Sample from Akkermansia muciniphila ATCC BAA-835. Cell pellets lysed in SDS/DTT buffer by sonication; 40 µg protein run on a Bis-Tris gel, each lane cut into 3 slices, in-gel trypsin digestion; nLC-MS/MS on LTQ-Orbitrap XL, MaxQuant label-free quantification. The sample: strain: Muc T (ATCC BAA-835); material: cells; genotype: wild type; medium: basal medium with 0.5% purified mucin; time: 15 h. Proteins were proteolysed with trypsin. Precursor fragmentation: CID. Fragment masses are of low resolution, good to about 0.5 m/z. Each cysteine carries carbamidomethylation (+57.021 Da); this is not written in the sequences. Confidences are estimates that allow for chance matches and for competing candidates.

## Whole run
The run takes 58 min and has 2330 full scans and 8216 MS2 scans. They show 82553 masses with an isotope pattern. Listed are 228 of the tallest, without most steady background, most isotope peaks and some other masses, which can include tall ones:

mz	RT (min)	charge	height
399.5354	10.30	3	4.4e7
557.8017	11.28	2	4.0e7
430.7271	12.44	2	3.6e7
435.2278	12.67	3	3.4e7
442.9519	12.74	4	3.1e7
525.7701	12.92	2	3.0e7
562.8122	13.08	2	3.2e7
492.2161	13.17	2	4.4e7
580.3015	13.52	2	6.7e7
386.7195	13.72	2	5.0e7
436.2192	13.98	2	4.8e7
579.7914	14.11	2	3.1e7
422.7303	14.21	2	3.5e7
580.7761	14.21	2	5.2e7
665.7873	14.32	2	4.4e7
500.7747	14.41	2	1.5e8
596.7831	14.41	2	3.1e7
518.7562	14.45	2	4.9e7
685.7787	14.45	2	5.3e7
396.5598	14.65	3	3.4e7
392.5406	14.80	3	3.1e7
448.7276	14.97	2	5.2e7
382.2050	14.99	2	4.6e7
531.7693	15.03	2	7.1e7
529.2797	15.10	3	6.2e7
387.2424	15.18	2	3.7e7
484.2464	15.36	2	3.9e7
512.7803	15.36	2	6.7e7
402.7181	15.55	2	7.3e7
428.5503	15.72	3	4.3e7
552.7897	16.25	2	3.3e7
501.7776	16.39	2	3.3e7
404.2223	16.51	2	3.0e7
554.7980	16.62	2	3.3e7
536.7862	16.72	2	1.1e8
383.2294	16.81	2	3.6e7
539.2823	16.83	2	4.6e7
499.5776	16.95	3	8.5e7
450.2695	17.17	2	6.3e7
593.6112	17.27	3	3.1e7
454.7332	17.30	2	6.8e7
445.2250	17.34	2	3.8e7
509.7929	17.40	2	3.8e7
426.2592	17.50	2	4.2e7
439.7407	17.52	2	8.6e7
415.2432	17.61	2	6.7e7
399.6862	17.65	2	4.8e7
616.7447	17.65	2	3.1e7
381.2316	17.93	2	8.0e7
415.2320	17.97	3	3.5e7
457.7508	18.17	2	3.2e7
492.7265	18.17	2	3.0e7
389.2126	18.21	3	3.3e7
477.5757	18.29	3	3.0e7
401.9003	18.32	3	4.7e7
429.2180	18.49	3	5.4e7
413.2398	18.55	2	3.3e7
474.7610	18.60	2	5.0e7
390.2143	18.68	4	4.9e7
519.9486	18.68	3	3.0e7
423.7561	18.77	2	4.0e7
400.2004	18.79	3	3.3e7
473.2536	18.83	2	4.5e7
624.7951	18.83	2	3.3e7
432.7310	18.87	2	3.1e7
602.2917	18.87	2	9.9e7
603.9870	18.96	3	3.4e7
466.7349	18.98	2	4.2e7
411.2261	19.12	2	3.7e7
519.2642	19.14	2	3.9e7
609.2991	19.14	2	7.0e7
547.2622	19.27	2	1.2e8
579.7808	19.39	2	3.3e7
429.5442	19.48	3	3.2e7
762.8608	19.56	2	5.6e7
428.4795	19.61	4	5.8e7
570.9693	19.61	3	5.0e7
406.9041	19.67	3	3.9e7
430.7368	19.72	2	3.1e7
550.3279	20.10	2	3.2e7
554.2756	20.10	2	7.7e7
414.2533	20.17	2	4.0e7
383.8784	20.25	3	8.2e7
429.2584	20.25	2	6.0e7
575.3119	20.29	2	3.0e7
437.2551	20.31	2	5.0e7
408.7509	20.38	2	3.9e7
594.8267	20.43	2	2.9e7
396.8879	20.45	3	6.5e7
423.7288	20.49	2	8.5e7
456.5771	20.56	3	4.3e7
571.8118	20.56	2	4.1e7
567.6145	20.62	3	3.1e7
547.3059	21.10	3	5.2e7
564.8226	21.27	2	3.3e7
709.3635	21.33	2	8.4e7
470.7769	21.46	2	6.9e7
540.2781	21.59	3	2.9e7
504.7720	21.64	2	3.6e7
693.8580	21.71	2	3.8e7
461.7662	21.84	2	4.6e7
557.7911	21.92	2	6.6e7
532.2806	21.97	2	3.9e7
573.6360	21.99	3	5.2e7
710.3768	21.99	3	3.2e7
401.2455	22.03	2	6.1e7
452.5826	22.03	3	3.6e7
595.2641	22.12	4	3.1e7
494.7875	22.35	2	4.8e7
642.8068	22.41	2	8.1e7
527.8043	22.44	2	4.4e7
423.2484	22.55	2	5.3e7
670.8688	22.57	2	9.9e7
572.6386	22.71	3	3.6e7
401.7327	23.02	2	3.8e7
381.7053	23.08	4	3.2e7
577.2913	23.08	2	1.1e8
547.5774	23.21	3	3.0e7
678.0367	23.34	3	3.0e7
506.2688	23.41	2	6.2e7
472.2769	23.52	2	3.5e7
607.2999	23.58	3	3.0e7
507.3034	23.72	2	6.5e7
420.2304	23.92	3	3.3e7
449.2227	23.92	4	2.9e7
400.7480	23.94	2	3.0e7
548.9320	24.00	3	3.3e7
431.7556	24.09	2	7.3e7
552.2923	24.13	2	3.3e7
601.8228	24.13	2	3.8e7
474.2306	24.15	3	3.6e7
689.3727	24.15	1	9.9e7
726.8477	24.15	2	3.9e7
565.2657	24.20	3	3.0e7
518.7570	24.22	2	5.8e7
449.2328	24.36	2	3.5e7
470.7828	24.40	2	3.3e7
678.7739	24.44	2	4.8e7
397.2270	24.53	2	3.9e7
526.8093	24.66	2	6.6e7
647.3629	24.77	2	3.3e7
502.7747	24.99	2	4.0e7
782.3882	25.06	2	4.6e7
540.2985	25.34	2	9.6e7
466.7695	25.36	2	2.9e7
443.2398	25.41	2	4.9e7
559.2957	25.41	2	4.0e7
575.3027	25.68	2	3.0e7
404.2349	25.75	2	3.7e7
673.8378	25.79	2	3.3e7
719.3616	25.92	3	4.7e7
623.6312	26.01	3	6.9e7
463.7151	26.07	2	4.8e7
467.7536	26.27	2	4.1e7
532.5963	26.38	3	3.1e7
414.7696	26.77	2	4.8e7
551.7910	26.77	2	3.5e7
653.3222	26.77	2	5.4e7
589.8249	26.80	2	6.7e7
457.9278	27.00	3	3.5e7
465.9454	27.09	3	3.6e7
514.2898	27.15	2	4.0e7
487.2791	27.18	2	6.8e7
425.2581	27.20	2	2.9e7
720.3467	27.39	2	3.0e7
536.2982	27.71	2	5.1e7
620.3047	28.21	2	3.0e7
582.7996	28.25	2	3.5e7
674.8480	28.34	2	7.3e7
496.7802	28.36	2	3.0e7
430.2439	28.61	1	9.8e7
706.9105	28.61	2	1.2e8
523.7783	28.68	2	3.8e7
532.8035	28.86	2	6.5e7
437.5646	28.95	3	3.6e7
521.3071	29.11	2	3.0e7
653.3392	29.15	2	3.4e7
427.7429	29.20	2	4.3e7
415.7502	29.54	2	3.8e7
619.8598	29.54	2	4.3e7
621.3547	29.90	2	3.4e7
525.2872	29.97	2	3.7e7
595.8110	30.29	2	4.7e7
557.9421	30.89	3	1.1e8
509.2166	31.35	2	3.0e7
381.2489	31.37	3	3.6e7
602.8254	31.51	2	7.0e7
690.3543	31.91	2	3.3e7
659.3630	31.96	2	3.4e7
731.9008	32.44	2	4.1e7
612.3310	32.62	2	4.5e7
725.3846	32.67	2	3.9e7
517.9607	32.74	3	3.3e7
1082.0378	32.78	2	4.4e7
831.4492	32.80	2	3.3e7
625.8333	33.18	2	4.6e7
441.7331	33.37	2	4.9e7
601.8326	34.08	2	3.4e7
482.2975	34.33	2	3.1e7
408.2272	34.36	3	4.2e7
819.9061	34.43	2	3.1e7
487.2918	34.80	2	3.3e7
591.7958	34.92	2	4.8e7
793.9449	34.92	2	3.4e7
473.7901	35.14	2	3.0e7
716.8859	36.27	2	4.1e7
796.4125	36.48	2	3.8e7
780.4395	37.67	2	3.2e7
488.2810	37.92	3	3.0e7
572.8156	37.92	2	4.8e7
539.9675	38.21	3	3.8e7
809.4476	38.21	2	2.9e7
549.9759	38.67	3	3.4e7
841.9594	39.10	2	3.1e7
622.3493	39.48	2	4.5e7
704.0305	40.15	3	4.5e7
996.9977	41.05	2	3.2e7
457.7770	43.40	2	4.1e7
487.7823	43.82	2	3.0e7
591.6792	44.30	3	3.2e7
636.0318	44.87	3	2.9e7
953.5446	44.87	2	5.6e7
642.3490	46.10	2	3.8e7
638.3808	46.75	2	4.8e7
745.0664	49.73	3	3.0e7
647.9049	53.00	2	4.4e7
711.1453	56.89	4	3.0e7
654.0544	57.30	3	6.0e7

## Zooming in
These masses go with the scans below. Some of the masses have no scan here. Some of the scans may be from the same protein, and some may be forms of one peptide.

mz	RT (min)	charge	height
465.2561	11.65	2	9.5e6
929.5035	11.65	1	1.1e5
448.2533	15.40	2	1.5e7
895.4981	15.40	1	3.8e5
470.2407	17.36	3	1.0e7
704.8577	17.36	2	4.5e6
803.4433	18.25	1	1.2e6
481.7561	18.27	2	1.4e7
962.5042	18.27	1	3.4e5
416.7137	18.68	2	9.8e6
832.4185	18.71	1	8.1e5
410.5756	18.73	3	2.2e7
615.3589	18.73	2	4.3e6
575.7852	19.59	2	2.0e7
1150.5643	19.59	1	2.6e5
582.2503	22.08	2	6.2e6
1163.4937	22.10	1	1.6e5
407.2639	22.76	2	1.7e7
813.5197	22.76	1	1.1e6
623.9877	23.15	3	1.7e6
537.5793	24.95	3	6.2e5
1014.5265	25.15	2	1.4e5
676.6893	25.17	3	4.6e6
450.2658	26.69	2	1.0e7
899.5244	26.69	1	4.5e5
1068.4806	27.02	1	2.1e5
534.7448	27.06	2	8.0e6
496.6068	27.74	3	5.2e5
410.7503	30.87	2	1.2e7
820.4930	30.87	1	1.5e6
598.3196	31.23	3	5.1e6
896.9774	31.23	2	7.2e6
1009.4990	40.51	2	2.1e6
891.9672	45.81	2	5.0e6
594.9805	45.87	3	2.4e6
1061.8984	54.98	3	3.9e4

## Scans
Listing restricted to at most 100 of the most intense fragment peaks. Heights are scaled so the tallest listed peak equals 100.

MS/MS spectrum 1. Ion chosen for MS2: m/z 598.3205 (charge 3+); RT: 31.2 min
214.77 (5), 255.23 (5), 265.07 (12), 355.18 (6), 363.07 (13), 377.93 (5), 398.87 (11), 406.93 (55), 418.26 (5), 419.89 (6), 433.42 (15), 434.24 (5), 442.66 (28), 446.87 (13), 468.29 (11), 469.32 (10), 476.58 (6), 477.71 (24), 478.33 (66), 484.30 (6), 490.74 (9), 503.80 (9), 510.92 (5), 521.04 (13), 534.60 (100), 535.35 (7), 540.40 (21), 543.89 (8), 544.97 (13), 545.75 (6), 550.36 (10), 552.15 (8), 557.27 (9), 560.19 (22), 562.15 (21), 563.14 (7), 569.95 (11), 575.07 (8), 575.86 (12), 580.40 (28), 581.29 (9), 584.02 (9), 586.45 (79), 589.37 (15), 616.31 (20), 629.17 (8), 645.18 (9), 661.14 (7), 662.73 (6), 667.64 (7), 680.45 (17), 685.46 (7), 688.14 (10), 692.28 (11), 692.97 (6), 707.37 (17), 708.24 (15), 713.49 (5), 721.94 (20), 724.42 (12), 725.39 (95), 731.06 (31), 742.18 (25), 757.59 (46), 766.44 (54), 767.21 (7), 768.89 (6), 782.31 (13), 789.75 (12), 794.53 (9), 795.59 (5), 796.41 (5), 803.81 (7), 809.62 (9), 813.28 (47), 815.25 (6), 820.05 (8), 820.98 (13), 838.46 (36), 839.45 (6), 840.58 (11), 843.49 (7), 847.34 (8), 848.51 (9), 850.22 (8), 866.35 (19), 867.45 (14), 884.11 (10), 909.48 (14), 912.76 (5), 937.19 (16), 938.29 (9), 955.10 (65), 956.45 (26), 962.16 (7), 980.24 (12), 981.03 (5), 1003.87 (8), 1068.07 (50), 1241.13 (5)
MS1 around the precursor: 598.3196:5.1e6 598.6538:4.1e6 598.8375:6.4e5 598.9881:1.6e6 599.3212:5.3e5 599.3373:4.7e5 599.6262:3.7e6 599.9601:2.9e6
Candidate: ITLANTQAAALYETANK - near certain, 99%
Fragment ions: b8 2+ (406.93), b9 2+ (442.66), b10 2+ (478.33), y9 2+ (490.74), b11 2+ (534.60), y5 (562.15), y5 isotope (563.14), b12 2+ (616.31), y6 (725.39), b14 2+ (731.06), b7 (742.18), b15 2+ (766.44), y15 2+ (789.75), b8 (813.28), y7 (838.46), y7 isotope (839.45), y16 2+ (840.58), b9-H2O (866.35), b9-H2O isotope (867.45), y8 (909.48), y9 (980.24)

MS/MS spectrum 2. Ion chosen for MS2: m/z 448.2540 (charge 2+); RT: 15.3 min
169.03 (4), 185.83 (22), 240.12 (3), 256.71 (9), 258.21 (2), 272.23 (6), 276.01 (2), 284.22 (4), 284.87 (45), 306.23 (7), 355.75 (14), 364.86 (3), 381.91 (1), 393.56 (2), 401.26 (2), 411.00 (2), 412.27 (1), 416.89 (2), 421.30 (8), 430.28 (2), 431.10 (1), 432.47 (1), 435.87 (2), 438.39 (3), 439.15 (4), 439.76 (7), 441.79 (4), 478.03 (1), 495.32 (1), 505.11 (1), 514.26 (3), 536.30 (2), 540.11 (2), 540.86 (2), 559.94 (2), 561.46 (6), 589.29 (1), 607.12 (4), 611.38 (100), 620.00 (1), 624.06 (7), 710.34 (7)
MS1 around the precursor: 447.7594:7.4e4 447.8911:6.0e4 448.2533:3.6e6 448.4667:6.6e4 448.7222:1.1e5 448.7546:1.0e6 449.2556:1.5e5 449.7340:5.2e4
Candidate: ANVPIEPR - near certain, 99%
Fragment ions: b2-NH3 (169.03), b2 (185.83), y2 (272.23), b3 (284.87), y5 2+ (306.23), y6 2+ (355.75), y3 (401.26), y4 (514.26), b6-NH3 (607.12), y5 (611.38), y6 (710.34)

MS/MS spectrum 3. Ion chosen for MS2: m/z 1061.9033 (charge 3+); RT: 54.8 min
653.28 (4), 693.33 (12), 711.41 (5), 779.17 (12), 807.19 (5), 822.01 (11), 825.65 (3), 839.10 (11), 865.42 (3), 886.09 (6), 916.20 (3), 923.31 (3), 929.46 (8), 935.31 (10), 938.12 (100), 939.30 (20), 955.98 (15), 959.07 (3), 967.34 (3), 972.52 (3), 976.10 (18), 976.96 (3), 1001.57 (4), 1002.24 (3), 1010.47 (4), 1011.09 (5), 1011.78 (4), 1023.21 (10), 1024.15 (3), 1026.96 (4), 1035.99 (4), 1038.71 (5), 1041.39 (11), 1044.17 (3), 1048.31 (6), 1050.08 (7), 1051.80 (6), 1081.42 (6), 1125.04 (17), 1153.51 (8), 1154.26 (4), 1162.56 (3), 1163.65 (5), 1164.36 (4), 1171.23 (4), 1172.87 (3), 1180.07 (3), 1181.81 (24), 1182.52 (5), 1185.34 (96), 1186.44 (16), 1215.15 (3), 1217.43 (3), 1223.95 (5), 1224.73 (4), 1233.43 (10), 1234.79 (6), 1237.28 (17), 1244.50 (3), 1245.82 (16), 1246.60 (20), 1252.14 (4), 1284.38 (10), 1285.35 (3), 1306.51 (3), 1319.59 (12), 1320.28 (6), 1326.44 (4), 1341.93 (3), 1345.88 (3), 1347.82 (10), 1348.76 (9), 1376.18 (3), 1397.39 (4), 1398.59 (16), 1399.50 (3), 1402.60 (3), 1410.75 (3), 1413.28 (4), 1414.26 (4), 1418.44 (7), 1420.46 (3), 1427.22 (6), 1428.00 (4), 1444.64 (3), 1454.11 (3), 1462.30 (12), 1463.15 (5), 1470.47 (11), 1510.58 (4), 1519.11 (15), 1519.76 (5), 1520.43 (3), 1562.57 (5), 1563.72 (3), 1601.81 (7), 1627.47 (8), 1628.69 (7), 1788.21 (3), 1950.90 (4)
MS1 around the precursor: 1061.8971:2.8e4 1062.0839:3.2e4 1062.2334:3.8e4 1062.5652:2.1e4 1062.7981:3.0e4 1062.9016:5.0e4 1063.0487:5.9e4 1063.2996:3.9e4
Candidate: NVMRPLNPTPIPIIGDEYVEIEFGTGALK - near certain, 99%
Fragment ions: y7 (693.33), b14 2+ (779.17), y8 (822.01), b17 2+ (929.46), y9 (935.31), y18 2+ (976.10), b9 (1023.21), b9 isotope (1024.15), b20 2+ (1125.04), y22 2+ (1180.07), b21 2+ (1181.81), b11 (1233.43), y23 2+ or b22-H2O 2+ (1237.28), b22 2+ (1246.60), b23 2+ (1319.59), y12 (1326.44), b24 2+ (1347.82), b25 2+ (1398.59), b26 2+ (1427.22), b27 2+ (1462.30), b28 2+ (1519.11), y15 (1627.47), y18 (1950.90)

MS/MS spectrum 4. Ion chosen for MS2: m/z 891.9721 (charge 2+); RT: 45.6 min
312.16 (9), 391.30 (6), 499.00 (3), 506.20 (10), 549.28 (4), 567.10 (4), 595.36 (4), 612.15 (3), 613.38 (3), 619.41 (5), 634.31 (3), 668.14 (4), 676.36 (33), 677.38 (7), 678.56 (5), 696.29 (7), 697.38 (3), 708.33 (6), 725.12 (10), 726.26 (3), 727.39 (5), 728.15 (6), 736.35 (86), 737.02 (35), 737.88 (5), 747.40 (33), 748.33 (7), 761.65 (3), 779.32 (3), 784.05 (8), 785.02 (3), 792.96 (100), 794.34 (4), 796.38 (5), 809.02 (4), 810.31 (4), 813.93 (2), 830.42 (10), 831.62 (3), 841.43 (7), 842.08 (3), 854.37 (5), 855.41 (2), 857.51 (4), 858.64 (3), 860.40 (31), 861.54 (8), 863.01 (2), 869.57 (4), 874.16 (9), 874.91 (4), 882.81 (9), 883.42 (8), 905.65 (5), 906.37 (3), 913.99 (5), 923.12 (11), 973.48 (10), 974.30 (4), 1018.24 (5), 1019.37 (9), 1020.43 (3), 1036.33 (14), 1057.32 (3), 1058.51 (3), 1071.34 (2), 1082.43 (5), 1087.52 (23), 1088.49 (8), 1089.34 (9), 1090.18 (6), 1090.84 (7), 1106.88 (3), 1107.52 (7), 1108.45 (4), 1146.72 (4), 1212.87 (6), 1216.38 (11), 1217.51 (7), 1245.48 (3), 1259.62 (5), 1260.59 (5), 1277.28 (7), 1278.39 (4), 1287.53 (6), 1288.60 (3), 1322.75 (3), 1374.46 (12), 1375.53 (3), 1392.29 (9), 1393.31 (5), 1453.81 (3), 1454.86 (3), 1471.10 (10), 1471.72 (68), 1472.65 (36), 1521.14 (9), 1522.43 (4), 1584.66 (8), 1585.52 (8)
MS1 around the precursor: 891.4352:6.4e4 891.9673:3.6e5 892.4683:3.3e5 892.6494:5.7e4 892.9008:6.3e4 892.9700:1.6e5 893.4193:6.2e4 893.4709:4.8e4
Candidate: TPLPSAENLLAGLDESR - near certain, 99%
Fragment ions: b3 (312.16), y4 (506.20), b6-H2O (549.28), y5 (619.41), y6 (676.36), y6 isotope (677.38), b7 (696.29), b7 isotope (697.38), y14 2+ (736.35), y7 (747.40), y7 isotope (748.33), y15 2+ (792.96), b8 (810.31), y8 (860.40), y8 isotope (861.54), p-H2O 2+ (882.81), b9-NH3 (906.37), y9 (973.48), y9 isotope (974.30), b10-NH3 (1019.37), b10-NH3 isotope (1020.43), b10 (1036.33), y10 (1087.52), y10 isotope (1088.49), b11 (1107.52), b11 isotope (1108.45), b12-H2O (1146.72), y11 (1216.38), y11 isotope (1217.51), b13-H2O (1259.62), b13-NH3 (1260.59), y12 (1287.53), y12 isotope (1288.60), y13 (1374.46), y14 (1471.72), y14 isotope (1472.65), y15 (1584.66), y15 isotope (1585.52)

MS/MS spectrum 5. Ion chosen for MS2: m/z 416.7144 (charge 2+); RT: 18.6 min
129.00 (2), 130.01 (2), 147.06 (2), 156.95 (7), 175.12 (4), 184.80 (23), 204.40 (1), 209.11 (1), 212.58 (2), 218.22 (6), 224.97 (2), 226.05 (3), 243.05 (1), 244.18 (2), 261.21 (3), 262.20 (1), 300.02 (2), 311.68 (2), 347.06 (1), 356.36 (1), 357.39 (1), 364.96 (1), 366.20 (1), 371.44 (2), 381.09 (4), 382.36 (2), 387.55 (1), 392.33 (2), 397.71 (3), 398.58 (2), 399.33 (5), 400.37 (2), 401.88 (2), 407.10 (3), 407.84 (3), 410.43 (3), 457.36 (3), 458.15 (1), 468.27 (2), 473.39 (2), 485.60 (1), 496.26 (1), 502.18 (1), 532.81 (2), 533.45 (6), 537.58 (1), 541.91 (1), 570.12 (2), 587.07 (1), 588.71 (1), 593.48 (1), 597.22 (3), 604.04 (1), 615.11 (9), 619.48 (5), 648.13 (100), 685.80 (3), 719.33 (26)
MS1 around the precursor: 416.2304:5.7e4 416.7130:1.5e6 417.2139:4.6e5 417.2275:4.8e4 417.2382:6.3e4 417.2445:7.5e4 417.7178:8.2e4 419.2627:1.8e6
Candidate: LADWEAK - near certain, 99%
Fragment ions: y1-H2O (129.00), a2 (156.95), b2 (184.80), y2 (218.22), b3 (300.02), b5-H2O (597.22), b5 (615.11), y5 (648.13), y6 (719.33)

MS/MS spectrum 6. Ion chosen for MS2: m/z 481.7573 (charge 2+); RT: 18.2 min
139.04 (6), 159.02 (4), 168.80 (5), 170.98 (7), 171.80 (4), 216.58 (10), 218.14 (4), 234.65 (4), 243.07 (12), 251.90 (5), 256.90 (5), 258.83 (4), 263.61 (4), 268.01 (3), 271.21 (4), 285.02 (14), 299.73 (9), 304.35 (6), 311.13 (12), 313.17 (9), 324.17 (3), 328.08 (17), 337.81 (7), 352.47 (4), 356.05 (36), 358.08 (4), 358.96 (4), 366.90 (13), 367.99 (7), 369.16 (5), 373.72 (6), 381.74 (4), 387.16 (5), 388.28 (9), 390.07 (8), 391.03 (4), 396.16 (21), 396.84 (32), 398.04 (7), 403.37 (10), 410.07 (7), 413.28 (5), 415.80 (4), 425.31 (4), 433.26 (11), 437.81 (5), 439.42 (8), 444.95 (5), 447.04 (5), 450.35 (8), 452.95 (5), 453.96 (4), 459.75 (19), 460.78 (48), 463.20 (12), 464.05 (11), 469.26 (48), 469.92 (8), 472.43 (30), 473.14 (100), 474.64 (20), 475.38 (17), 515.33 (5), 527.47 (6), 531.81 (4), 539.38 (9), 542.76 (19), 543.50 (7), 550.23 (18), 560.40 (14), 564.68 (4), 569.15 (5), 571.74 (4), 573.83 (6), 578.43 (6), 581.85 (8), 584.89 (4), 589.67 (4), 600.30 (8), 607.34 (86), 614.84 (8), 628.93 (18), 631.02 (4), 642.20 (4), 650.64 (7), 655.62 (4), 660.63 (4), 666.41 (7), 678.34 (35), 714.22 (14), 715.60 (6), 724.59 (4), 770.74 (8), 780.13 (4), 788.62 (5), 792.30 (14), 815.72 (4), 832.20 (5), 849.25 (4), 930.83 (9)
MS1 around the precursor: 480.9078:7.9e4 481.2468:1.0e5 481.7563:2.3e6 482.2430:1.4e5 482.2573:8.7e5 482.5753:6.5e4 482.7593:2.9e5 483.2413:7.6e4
Candidate: LGNAGFVER - near certain, 99%
Fragment ions: b2 (170.98), b3-NH3 (268.01), b3 (285.02), b4 (356.05), b5-NH3 (396.16), y7 2+ (396.84), y3 (403.37), b5 (413.28), p-H2O 2+ (473.14), y4 (550.23), b6 (560.40), y5 (607.34), b7-NH3 (642.20), y6 (678.34), y7 (792.30)

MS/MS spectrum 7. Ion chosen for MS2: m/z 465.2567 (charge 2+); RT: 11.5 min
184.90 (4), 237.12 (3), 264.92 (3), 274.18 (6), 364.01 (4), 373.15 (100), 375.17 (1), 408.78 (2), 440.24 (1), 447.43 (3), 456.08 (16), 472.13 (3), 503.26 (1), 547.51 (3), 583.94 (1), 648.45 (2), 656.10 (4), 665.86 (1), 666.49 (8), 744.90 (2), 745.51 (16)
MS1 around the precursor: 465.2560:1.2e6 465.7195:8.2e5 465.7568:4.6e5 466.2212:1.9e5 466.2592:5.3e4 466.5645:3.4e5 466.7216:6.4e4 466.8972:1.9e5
Candidate: IAPTGTDVR - near certain, 99%
Fragment ions: b2 (184.90), y2 (274.18), y7 2+ (373.15), y8 2+ (408.78), b5 (440.24), p-H2O 2+ (456.08), y4-H2O (472.13), y5 (547.51), b7 (656.10), y7 (745.51)

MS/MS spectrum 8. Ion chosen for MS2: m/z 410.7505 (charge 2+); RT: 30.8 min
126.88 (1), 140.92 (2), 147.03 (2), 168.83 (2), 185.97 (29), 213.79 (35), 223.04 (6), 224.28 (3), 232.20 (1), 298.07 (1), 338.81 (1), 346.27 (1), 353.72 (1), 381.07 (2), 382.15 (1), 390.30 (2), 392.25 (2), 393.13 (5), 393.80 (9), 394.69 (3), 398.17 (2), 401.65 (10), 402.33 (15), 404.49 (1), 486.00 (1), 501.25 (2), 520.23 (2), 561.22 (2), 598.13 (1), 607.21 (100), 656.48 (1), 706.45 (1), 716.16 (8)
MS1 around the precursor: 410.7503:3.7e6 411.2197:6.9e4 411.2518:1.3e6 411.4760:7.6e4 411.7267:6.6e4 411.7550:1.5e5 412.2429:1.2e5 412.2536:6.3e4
Candidate: NVSFILK - very likely, 95%
Fragment ions: a2 (185.97), b2 (213.79), p-H2O 2+ (401.65), y5 (607.21)

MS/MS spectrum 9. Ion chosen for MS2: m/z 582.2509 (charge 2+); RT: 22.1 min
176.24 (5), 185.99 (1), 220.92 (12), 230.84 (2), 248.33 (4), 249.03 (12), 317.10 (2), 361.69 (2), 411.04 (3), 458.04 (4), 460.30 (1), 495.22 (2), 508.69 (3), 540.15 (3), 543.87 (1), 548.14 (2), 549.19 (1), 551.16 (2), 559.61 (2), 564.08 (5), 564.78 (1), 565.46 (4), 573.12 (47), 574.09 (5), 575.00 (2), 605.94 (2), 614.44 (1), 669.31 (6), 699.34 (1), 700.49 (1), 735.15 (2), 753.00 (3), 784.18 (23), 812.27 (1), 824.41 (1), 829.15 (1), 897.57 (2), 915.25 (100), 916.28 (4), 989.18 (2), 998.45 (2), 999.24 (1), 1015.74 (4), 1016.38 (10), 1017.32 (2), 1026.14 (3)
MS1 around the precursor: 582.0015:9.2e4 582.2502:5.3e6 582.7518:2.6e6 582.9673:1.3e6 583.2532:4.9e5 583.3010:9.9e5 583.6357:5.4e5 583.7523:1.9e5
Candidate: FTMDEEYTK - near certain, 99%
Fragment ions: a2 (220.92), b2 (249.03), y3 (411.04), y7 2+ (458.04), y8 2+ (508.69), y4 (540.15), p-H2O 2+ (573.12), y5 (669.31), b6-H2O (735.15), y6 (784.18), y7 (915.25), b7 (916.28), y8-H2O (998.45), y8 (1016.38), b8 (1017.32)

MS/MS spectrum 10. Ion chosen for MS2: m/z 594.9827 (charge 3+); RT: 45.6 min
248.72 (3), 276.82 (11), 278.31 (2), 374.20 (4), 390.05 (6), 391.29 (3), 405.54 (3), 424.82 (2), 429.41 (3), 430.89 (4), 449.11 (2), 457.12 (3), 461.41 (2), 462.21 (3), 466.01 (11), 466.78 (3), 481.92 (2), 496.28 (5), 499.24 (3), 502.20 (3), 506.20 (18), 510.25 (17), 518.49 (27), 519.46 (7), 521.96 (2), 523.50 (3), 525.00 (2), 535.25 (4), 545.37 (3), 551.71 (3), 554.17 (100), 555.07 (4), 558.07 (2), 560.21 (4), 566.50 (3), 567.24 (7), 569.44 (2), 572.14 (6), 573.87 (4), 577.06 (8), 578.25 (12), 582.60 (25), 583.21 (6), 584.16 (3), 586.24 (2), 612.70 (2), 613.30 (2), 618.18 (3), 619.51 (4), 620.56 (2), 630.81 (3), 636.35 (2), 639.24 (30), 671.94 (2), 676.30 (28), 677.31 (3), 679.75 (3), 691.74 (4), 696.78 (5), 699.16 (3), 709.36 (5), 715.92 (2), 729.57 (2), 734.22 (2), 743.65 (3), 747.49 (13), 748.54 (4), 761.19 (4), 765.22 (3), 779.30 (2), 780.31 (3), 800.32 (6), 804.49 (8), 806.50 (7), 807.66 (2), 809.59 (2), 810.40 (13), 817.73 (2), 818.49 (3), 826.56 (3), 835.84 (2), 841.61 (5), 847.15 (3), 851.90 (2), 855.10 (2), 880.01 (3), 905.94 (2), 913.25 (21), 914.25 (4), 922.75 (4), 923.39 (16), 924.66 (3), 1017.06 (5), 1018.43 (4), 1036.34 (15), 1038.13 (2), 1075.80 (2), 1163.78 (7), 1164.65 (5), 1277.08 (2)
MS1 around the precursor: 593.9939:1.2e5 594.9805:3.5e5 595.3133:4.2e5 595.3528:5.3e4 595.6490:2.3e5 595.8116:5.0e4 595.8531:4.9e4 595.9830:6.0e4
Same neutral mass as scan 4, in a different charge state and at about the same time. Recurring here: scan 4's b8, b10, y4, y6 and y7.
Candidate: TPLPSAENLLAGLDESR - near certain, 99%
Fragment ions: b5 (496.28), y4 (506.20), b10-H2O 2+ or b10-NH3 2+ (510.25), b11 2+ (554.17), b6 (567.24), b12 2+ (582.60), b13 2+ (639.24), y6 (676.30), y6 isotope (677.31), y7 (747.49), y7 isotope (748.54), b8 (810.40), b9 (923.39), b10 (1036.34)

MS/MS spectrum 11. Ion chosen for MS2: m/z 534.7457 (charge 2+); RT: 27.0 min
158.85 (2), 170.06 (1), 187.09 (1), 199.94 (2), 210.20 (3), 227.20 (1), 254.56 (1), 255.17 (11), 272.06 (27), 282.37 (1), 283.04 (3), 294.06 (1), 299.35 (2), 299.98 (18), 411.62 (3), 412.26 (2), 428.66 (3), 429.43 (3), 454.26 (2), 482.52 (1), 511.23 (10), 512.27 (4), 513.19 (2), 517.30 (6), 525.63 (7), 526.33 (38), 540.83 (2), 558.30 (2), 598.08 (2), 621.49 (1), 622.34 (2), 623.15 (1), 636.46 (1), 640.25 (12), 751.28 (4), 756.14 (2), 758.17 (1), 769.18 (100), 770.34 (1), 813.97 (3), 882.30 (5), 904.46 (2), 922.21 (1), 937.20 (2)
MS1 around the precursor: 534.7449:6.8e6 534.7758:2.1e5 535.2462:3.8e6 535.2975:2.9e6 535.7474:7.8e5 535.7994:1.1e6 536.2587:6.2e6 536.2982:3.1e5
Candidate: WIEEGCFK - near certain, 99%
Fragment ions: a2 (272.06), b2 (299.98), y4 (511.23), y4 isotope (512.27), p-H2O 2+ (525.63), b4 (558.30), y5 (640.25), y6-H2O (751.28), y6 (769.18), y6 isotope (770.34), y7 (882.30)

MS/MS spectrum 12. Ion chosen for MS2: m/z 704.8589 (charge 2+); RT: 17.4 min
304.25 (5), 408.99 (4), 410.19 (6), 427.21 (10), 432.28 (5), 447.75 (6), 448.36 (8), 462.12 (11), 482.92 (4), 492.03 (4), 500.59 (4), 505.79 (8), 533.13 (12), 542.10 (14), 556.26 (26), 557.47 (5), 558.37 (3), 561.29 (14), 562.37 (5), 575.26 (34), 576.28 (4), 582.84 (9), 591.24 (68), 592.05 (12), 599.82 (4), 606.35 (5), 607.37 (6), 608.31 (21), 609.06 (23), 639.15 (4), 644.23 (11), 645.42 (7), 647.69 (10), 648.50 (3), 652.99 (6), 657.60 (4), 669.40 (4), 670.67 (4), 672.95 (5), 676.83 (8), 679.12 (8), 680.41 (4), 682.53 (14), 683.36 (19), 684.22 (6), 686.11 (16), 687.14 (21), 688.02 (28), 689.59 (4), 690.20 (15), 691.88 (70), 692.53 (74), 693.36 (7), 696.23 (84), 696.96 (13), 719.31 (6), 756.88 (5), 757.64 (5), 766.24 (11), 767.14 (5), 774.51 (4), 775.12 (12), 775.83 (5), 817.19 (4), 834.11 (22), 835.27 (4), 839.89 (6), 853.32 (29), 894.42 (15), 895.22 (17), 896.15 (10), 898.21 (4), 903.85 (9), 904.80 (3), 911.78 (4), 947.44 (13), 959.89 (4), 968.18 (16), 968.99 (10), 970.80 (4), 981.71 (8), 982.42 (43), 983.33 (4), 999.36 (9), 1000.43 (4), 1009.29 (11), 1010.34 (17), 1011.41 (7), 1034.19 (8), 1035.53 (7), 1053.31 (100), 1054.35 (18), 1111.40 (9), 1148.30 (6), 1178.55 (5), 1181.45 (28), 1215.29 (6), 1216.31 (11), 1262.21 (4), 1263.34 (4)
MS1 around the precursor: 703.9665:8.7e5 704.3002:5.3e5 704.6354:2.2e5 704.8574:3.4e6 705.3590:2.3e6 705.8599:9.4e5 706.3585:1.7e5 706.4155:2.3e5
Candidate: NLKAEYDLSNNK - near certain, 99%
Fragment ions: b4-NH3 (410.19), b4 (427.21), y4 (462.12), b5 (556.26), y5 (575.26), y5 isotope (576.28), y10 2+ (591.24), y11 2+ (647.69), y6 (690.20), p-H2O 2+ (696.23), b6 (719.31), b7-NH3 (817.19), y7 (853.32), b8 (947.44), y8 (982.42), y8 isotope (983.33), y9 (1053.31), y9 isotope (1054.35), y10 (1181.45)

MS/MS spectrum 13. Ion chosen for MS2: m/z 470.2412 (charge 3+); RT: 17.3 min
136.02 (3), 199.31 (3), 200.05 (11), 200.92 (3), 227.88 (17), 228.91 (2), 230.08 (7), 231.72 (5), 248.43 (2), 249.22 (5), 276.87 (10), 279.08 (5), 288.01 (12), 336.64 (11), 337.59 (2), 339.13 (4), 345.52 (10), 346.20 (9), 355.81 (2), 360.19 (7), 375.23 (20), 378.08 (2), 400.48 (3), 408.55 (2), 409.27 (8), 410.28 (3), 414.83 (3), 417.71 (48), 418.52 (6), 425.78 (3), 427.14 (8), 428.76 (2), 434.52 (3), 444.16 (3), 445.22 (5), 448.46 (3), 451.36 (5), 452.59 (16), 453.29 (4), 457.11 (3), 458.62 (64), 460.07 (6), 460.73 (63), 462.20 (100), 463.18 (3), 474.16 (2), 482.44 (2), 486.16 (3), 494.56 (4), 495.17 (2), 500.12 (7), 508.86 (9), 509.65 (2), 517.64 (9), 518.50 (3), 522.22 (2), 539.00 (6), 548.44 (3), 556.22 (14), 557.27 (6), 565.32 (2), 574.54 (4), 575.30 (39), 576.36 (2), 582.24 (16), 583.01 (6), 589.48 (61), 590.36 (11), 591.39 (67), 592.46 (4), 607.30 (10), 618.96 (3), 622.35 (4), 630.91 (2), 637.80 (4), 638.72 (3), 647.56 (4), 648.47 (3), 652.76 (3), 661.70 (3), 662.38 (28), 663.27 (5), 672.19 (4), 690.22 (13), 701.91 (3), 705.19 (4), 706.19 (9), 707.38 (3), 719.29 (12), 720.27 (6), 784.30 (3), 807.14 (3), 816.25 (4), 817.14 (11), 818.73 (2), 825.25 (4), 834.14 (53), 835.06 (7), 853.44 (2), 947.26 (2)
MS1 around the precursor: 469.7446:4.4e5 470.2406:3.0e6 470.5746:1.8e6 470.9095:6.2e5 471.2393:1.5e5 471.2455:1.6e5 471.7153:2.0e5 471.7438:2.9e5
Same neutral mass as scan 12, at another charge and at about the same time. Shared peaks include that scan's b5, b6, y4, y5, y6, y7 and y10 2+.
Candidate: NLKAEYDLSNNK - near certain, 99%
Fragment ions: immonium Y (136.02), a2 (200.05), b2 (227.88), y5 2+ (288.01), y6-H2O 2+ (336.64), y6 2+ (345.52), y3 (375.23), b7 2+ (417.71), b4 or y7 2+ (427.14), y4 (462.20), y4 isotope (463.18), b9-H2O 2+ (508.86), b9 2+ (517.64), b5 (556.22), y5 (575.30), y5 isotope (576.36), y10-H2O 2+ (582.24), y10 2+ (591.39), y6 (690.22), b6 (719.29), b6 isotope (720.27), b7 (834.14), b7 isotope (835.06), y7 (853.44)

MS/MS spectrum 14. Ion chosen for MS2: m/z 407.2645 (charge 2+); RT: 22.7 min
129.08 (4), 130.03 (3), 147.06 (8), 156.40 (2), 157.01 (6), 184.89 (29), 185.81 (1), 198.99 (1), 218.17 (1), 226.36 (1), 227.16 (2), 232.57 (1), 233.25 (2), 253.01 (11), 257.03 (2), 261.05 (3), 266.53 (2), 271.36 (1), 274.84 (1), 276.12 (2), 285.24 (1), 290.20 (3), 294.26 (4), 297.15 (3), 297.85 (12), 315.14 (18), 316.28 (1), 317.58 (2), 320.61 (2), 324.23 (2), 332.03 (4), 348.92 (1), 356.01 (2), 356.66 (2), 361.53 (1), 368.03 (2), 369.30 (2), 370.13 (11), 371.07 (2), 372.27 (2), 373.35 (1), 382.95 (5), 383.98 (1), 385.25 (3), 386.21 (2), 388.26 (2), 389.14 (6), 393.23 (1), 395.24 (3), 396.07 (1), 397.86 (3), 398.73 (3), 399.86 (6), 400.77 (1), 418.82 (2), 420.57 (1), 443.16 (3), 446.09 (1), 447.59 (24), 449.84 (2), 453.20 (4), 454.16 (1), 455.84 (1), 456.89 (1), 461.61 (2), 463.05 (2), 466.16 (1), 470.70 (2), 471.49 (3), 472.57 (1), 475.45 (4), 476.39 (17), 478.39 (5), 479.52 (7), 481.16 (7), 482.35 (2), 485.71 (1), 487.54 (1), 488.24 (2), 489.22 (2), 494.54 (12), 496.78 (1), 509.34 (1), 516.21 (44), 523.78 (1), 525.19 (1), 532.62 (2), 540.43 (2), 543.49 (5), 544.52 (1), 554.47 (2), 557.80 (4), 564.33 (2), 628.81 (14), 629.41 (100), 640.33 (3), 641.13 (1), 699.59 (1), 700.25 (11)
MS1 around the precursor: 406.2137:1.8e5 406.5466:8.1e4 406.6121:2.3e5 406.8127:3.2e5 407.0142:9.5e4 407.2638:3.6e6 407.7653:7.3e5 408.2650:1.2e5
Candidate: LAILANAK - very likely, 95%
Fragment ions: y1 (147.06), a2 (157.01), b2 (184.89), b3 (297.85), y6 2+ or y3-NH3 (315.14), y3 (332.03), y5 (516.21), y6 (629.41), y7 (700.25)

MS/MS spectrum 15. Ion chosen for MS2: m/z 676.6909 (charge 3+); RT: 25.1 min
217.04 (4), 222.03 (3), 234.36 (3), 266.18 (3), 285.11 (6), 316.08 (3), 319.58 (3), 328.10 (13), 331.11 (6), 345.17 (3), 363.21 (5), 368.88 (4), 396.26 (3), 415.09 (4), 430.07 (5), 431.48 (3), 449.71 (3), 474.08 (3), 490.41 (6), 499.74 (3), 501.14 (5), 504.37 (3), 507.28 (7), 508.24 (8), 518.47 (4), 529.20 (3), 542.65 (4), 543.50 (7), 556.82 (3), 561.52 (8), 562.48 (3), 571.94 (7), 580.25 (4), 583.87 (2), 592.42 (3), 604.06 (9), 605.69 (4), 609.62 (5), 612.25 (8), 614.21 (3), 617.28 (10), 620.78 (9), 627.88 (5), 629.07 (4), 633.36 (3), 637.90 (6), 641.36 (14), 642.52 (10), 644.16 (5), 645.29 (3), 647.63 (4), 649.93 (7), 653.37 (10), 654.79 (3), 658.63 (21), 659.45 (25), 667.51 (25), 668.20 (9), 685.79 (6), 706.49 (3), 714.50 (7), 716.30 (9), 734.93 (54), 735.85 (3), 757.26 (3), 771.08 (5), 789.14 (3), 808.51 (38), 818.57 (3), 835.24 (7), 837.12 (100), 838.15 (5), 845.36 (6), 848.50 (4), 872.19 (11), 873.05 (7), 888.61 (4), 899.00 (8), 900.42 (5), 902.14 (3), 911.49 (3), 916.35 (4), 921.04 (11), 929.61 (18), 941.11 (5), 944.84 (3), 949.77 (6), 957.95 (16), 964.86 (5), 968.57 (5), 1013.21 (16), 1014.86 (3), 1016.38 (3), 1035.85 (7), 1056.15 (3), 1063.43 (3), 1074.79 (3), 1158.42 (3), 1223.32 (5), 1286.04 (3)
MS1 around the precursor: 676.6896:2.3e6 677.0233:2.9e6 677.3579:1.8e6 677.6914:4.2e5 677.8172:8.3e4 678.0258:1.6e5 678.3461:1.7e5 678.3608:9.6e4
Candidate: LGNAGFVERAPAEVVNQEK - near certain, 99%
Fragment ions: b3 (285.11), a4 (328.10), b10 2+ (508.24), y5 (617.28), y11 2+ (620.78), b7-H2O (641.36), b7 (659.45), y6 (716.30), y13 2+ (734.93), y14 2+ (808.51), y15 2+ (837.12), y7 (845.36), y16 2+ (872.19), y8 (916.35), y17 2+ (929.61), y18 2+ (957.95)

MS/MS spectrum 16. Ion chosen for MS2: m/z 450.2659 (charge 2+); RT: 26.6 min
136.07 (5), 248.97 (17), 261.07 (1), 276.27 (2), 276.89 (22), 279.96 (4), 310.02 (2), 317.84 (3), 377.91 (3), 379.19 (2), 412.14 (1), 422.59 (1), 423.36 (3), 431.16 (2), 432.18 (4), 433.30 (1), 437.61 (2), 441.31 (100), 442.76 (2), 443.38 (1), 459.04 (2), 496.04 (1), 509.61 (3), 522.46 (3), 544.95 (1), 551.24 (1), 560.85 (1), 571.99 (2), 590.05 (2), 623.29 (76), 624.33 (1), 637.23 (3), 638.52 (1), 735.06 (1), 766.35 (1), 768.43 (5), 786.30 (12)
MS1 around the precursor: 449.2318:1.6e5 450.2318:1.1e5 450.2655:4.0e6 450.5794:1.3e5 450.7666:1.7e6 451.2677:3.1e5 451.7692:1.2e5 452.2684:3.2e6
Candidate: LYTVLYK - near certain, 99%
Fragment ions: immonium Y (136.07), a2 (248.97), b2 (276.89), y2 (310.02), b3 (377.91), y3 (423.36), p-H2O 2+ (441.31), y5 (623.29), y5 isotope (624.33), y6-H2O (768.43), y6 (786.30)

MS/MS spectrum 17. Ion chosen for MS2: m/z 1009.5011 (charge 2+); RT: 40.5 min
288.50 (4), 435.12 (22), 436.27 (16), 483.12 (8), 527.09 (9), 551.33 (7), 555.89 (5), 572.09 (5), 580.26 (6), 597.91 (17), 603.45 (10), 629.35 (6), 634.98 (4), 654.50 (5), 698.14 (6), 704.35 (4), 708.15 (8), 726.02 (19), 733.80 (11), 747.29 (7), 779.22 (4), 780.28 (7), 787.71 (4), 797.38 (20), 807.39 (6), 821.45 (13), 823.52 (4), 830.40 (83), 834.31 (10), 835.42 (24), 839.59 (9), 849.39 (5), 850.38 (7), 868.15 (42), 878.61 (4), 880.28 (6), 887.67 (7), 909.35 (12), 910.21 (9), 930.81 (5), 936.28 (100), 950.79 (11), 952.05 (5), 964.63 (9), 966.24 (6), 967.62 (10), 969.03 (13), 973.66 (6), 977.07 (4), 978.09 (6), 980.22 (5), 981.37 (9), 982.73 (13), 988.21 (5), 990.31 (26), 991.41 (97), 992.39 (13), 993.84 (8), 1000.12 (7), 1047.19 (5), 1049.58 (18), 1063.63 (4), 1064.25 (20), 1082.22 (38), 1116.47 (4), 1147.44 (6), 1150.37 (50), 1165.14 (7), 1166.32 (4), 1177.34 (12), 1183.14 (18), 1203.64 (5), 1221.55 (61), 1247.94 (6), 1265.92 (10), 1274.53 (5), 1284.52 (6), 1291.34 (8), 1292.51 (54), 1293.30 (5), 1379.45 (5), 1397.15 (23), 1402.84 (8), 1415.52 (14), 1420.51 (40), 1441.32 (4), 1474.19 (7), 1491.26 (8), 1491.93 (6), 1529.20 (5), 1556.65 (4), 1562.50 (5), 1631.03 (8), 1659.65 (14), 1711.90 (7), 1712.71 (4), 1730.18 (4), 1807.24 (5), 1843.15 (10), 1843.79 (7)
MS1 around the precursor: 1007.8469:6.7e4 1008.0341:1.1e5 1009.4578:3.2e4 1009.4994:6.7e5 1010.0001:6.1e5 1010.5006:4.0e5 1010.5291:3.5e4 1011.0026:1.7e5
Candidate: DGADPAAQAATLTTMDTVLR - near certain, 99%
Fragment ions: b6 (527.09), b7 (597.91), a8 (698.14), b8-H2O (708.15), b8 (726.02), b9-H2O (779.22), b9-NH3 (780.28), b9 (797.38), y16-H2O 2+ (821.45), y16 2+ (830.40), y7 (835.42), b10 (868.15), y8 (936.28), b11 (969.03), y9 (1049.58), b12-H2O (1064.25), b12 (1082.22), y10 (1150.37), b13 (1183.14), y11 (1221.55), y12-H2O (1274.53), b14 (1284.52), y12 (1292.51), b15 (1415.52), y13 (1420.51), y15 (1562.50), y16 (1659.65), b19 (1843.79)

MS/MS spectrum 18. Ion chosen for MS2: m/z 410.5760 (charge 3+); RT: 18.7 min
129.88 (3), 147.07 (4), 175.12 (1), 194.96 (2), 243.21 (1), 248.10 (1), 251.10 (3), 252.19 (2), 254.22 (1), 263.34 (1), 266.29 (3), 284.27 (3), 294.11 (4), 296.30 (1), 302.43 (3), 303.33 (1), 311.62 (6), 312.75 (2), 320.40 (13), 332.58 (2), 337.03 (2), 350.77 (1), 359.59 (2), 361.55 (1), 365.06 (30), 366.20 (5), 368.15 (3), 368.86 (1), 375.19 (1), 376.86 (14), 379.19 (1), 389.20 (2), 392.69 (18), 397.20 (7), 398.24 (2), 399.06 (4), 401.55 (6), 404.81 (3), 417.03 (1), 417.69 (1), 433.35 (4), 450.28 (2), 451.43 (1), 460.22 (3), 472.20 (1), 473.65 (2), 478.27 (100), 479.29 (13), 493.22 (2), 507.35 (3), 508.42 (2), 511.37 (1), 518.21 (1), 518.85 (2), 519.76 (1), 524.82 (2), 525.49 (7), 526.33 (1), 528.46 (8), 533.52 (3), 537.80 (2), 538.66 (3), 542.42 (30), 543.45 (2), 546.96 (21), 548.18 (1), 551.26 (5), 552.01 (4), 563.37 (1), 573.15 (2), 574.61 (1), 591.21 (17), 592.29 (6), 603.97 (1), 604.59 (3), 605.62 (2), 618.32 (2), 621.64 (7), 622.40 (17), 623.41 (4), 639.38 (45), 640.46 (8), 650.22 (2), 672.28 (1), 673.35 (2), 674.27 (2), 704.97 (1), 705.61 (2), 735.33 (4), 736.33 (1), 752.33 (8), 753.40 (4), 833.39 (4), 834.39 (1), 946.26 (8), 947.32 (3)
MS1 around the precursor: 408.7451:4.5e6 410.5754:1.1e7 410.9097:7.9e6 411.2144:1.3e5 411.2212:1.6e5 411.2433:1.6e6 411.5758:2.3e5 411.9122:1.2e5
Candidate: HGGIIINQLHK - near certain, 99%
Fragment ions: y1 (147.07), b2 (194.96), y2 (284.27), y5 2+ (320.40), b4 (365.06), b4 isotope (366.20), y6 2+ (376.86), y3 (397.20), y3 isotope (398.24), y7 2+ (433.35), b5-H2O (460.22), b5 (478.27), b5 isotope (479.29), y4-H2O (507.35), b10 2+ (542.42), y10 2+ (546.96), b6 (591.21), b6 isotope (592.29), y5-NH3 (622.40), y5-NH3 isotope (623.41), y5 (639.38), y5 isotope (640.46), y6 (752.33), y6 isotope (753.40), b8 (833.39), b8 isotope (834.39)

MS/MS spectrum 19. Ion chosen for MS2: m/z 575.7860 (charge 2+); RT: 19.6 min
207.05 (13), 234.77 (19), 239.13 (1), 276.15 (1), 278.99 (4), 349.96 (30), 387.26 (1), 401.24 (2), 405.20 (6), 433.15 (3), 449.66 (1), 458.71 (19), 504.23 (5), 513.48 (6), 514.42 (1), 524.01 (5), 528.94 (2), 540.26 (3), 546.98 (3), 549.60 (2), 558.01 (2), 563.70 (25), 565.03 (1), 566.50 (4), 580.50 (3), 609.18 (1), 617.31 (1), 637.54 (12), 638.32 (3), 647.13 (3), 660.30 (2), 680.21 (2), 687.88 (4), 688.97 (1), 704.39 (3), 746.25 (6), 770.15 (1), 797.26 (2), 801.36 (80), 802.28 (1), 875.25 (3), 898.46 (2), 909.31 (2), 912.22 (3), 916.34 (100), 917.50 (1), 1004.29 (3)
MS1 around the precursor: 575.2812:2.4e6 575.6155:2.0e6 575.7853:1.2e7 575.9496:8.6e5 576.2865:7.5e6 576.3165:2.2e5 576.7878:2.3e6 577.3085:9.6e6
Candidate: AYDPSLVEEK - near certain, 99%
Fragment ions: a2 (207.05), b2 (234.77), b3 (349.96), y7 2+ (401.24), y3 (405.20), y8 2+ (458.71), y4 (504.23), y9 2+ (540.26), b6 (647.13), y6 (704.39), b7 (746.25), y7 (801.36), y7 isotope (802.28), b8 (875.25), y8 (916.34), y8 isotope (917.50), b9 (1004.29)

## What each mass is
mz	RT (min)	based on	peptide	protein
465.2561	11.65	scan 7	IAPTGTDVR	valS
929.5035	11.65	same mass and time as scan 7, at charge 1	IAPTGTDVR	valS
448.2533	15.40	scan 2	ANVPIEPR	valS
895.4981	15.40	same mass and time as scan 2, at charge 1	ANVPIEPR	valS
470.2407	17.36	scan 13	NLKAEYDLSNNK	valS
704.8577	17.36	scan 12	NLKAEYDLSNNK	valS
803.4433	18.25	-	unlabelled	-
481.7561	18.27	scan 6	LGNAGFVER	valS
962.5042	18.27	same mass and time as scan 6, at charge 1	LGNAGFVER	valS
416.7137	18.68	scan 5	LADWEAK	valS
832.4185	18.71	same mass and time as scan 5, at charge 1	LADWEAK	valS
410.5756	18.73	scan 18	HGGIIINQLHK	valS
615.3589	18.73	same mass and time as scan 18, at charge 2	HGGIIINQLHK	valS
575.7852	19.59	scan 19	AYDPSLVEEK	valS
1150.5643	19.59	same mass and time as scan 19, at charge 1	AYDPSLVEEK	valS
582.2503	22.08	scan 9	FTMDEEYTK	valS
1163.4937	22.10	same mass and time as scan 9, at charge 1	FTMDEEYTK	valS
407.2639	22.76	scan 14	LAILANAK	valS
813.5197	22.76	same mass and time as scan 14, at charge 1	LAILANAK	valS
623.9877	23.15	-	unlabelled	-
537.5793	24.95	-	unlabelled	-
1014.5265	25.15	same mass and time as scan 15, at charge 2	LGNAGFVERAPAEVVNQEK	valS
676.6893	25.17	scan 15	LGNAGFVERAPAEVVNQEK	valS
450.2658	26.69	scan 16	LYTVLYK	valS
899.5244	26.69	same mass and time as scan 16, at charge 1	LYTVLYK	valS
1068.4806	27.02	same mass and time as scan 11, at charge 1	WIEEGCFK	valS
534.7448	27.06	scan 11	WIEEGCFK	valS
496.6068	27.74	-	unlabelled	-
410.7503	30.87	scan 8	NVSFILK	valS
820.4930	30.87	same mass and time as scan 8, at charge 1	NVSFILK	valS
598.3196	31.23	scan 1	ITLANTQAAALYETANK	valS
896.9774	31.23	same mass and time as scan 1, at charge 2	ITLANTQAAALYETANK	valS
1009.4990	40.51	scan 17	DGADPAAQAATLTTMDTVLR	valS
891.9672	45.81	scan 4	TPLPSAENLLAGLDESR	valS
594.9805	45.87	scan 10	TPLPSAENLLAGLDESR	valS
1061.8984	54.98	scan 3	NVMRPLNPTPIPIIGDEYVEIEFGTGALK	valS

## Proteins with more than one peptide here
- Scans 1, 2, 3, 4, 5, 6, 7, 8, 9, 10, 11, 12, 13, 14, 15, 16, 17, 18 and 19: 17 peptides of Valine--tRNA ligase (valS, B2UMS7). These scans cover residues 7-16, 21-28, 124-134, 146-154, 200-206, 246-274, 350-357, 563-571, 664-683, 718-751, 754-772, 785-792, 851-869 and 872-878 of its 890 residues.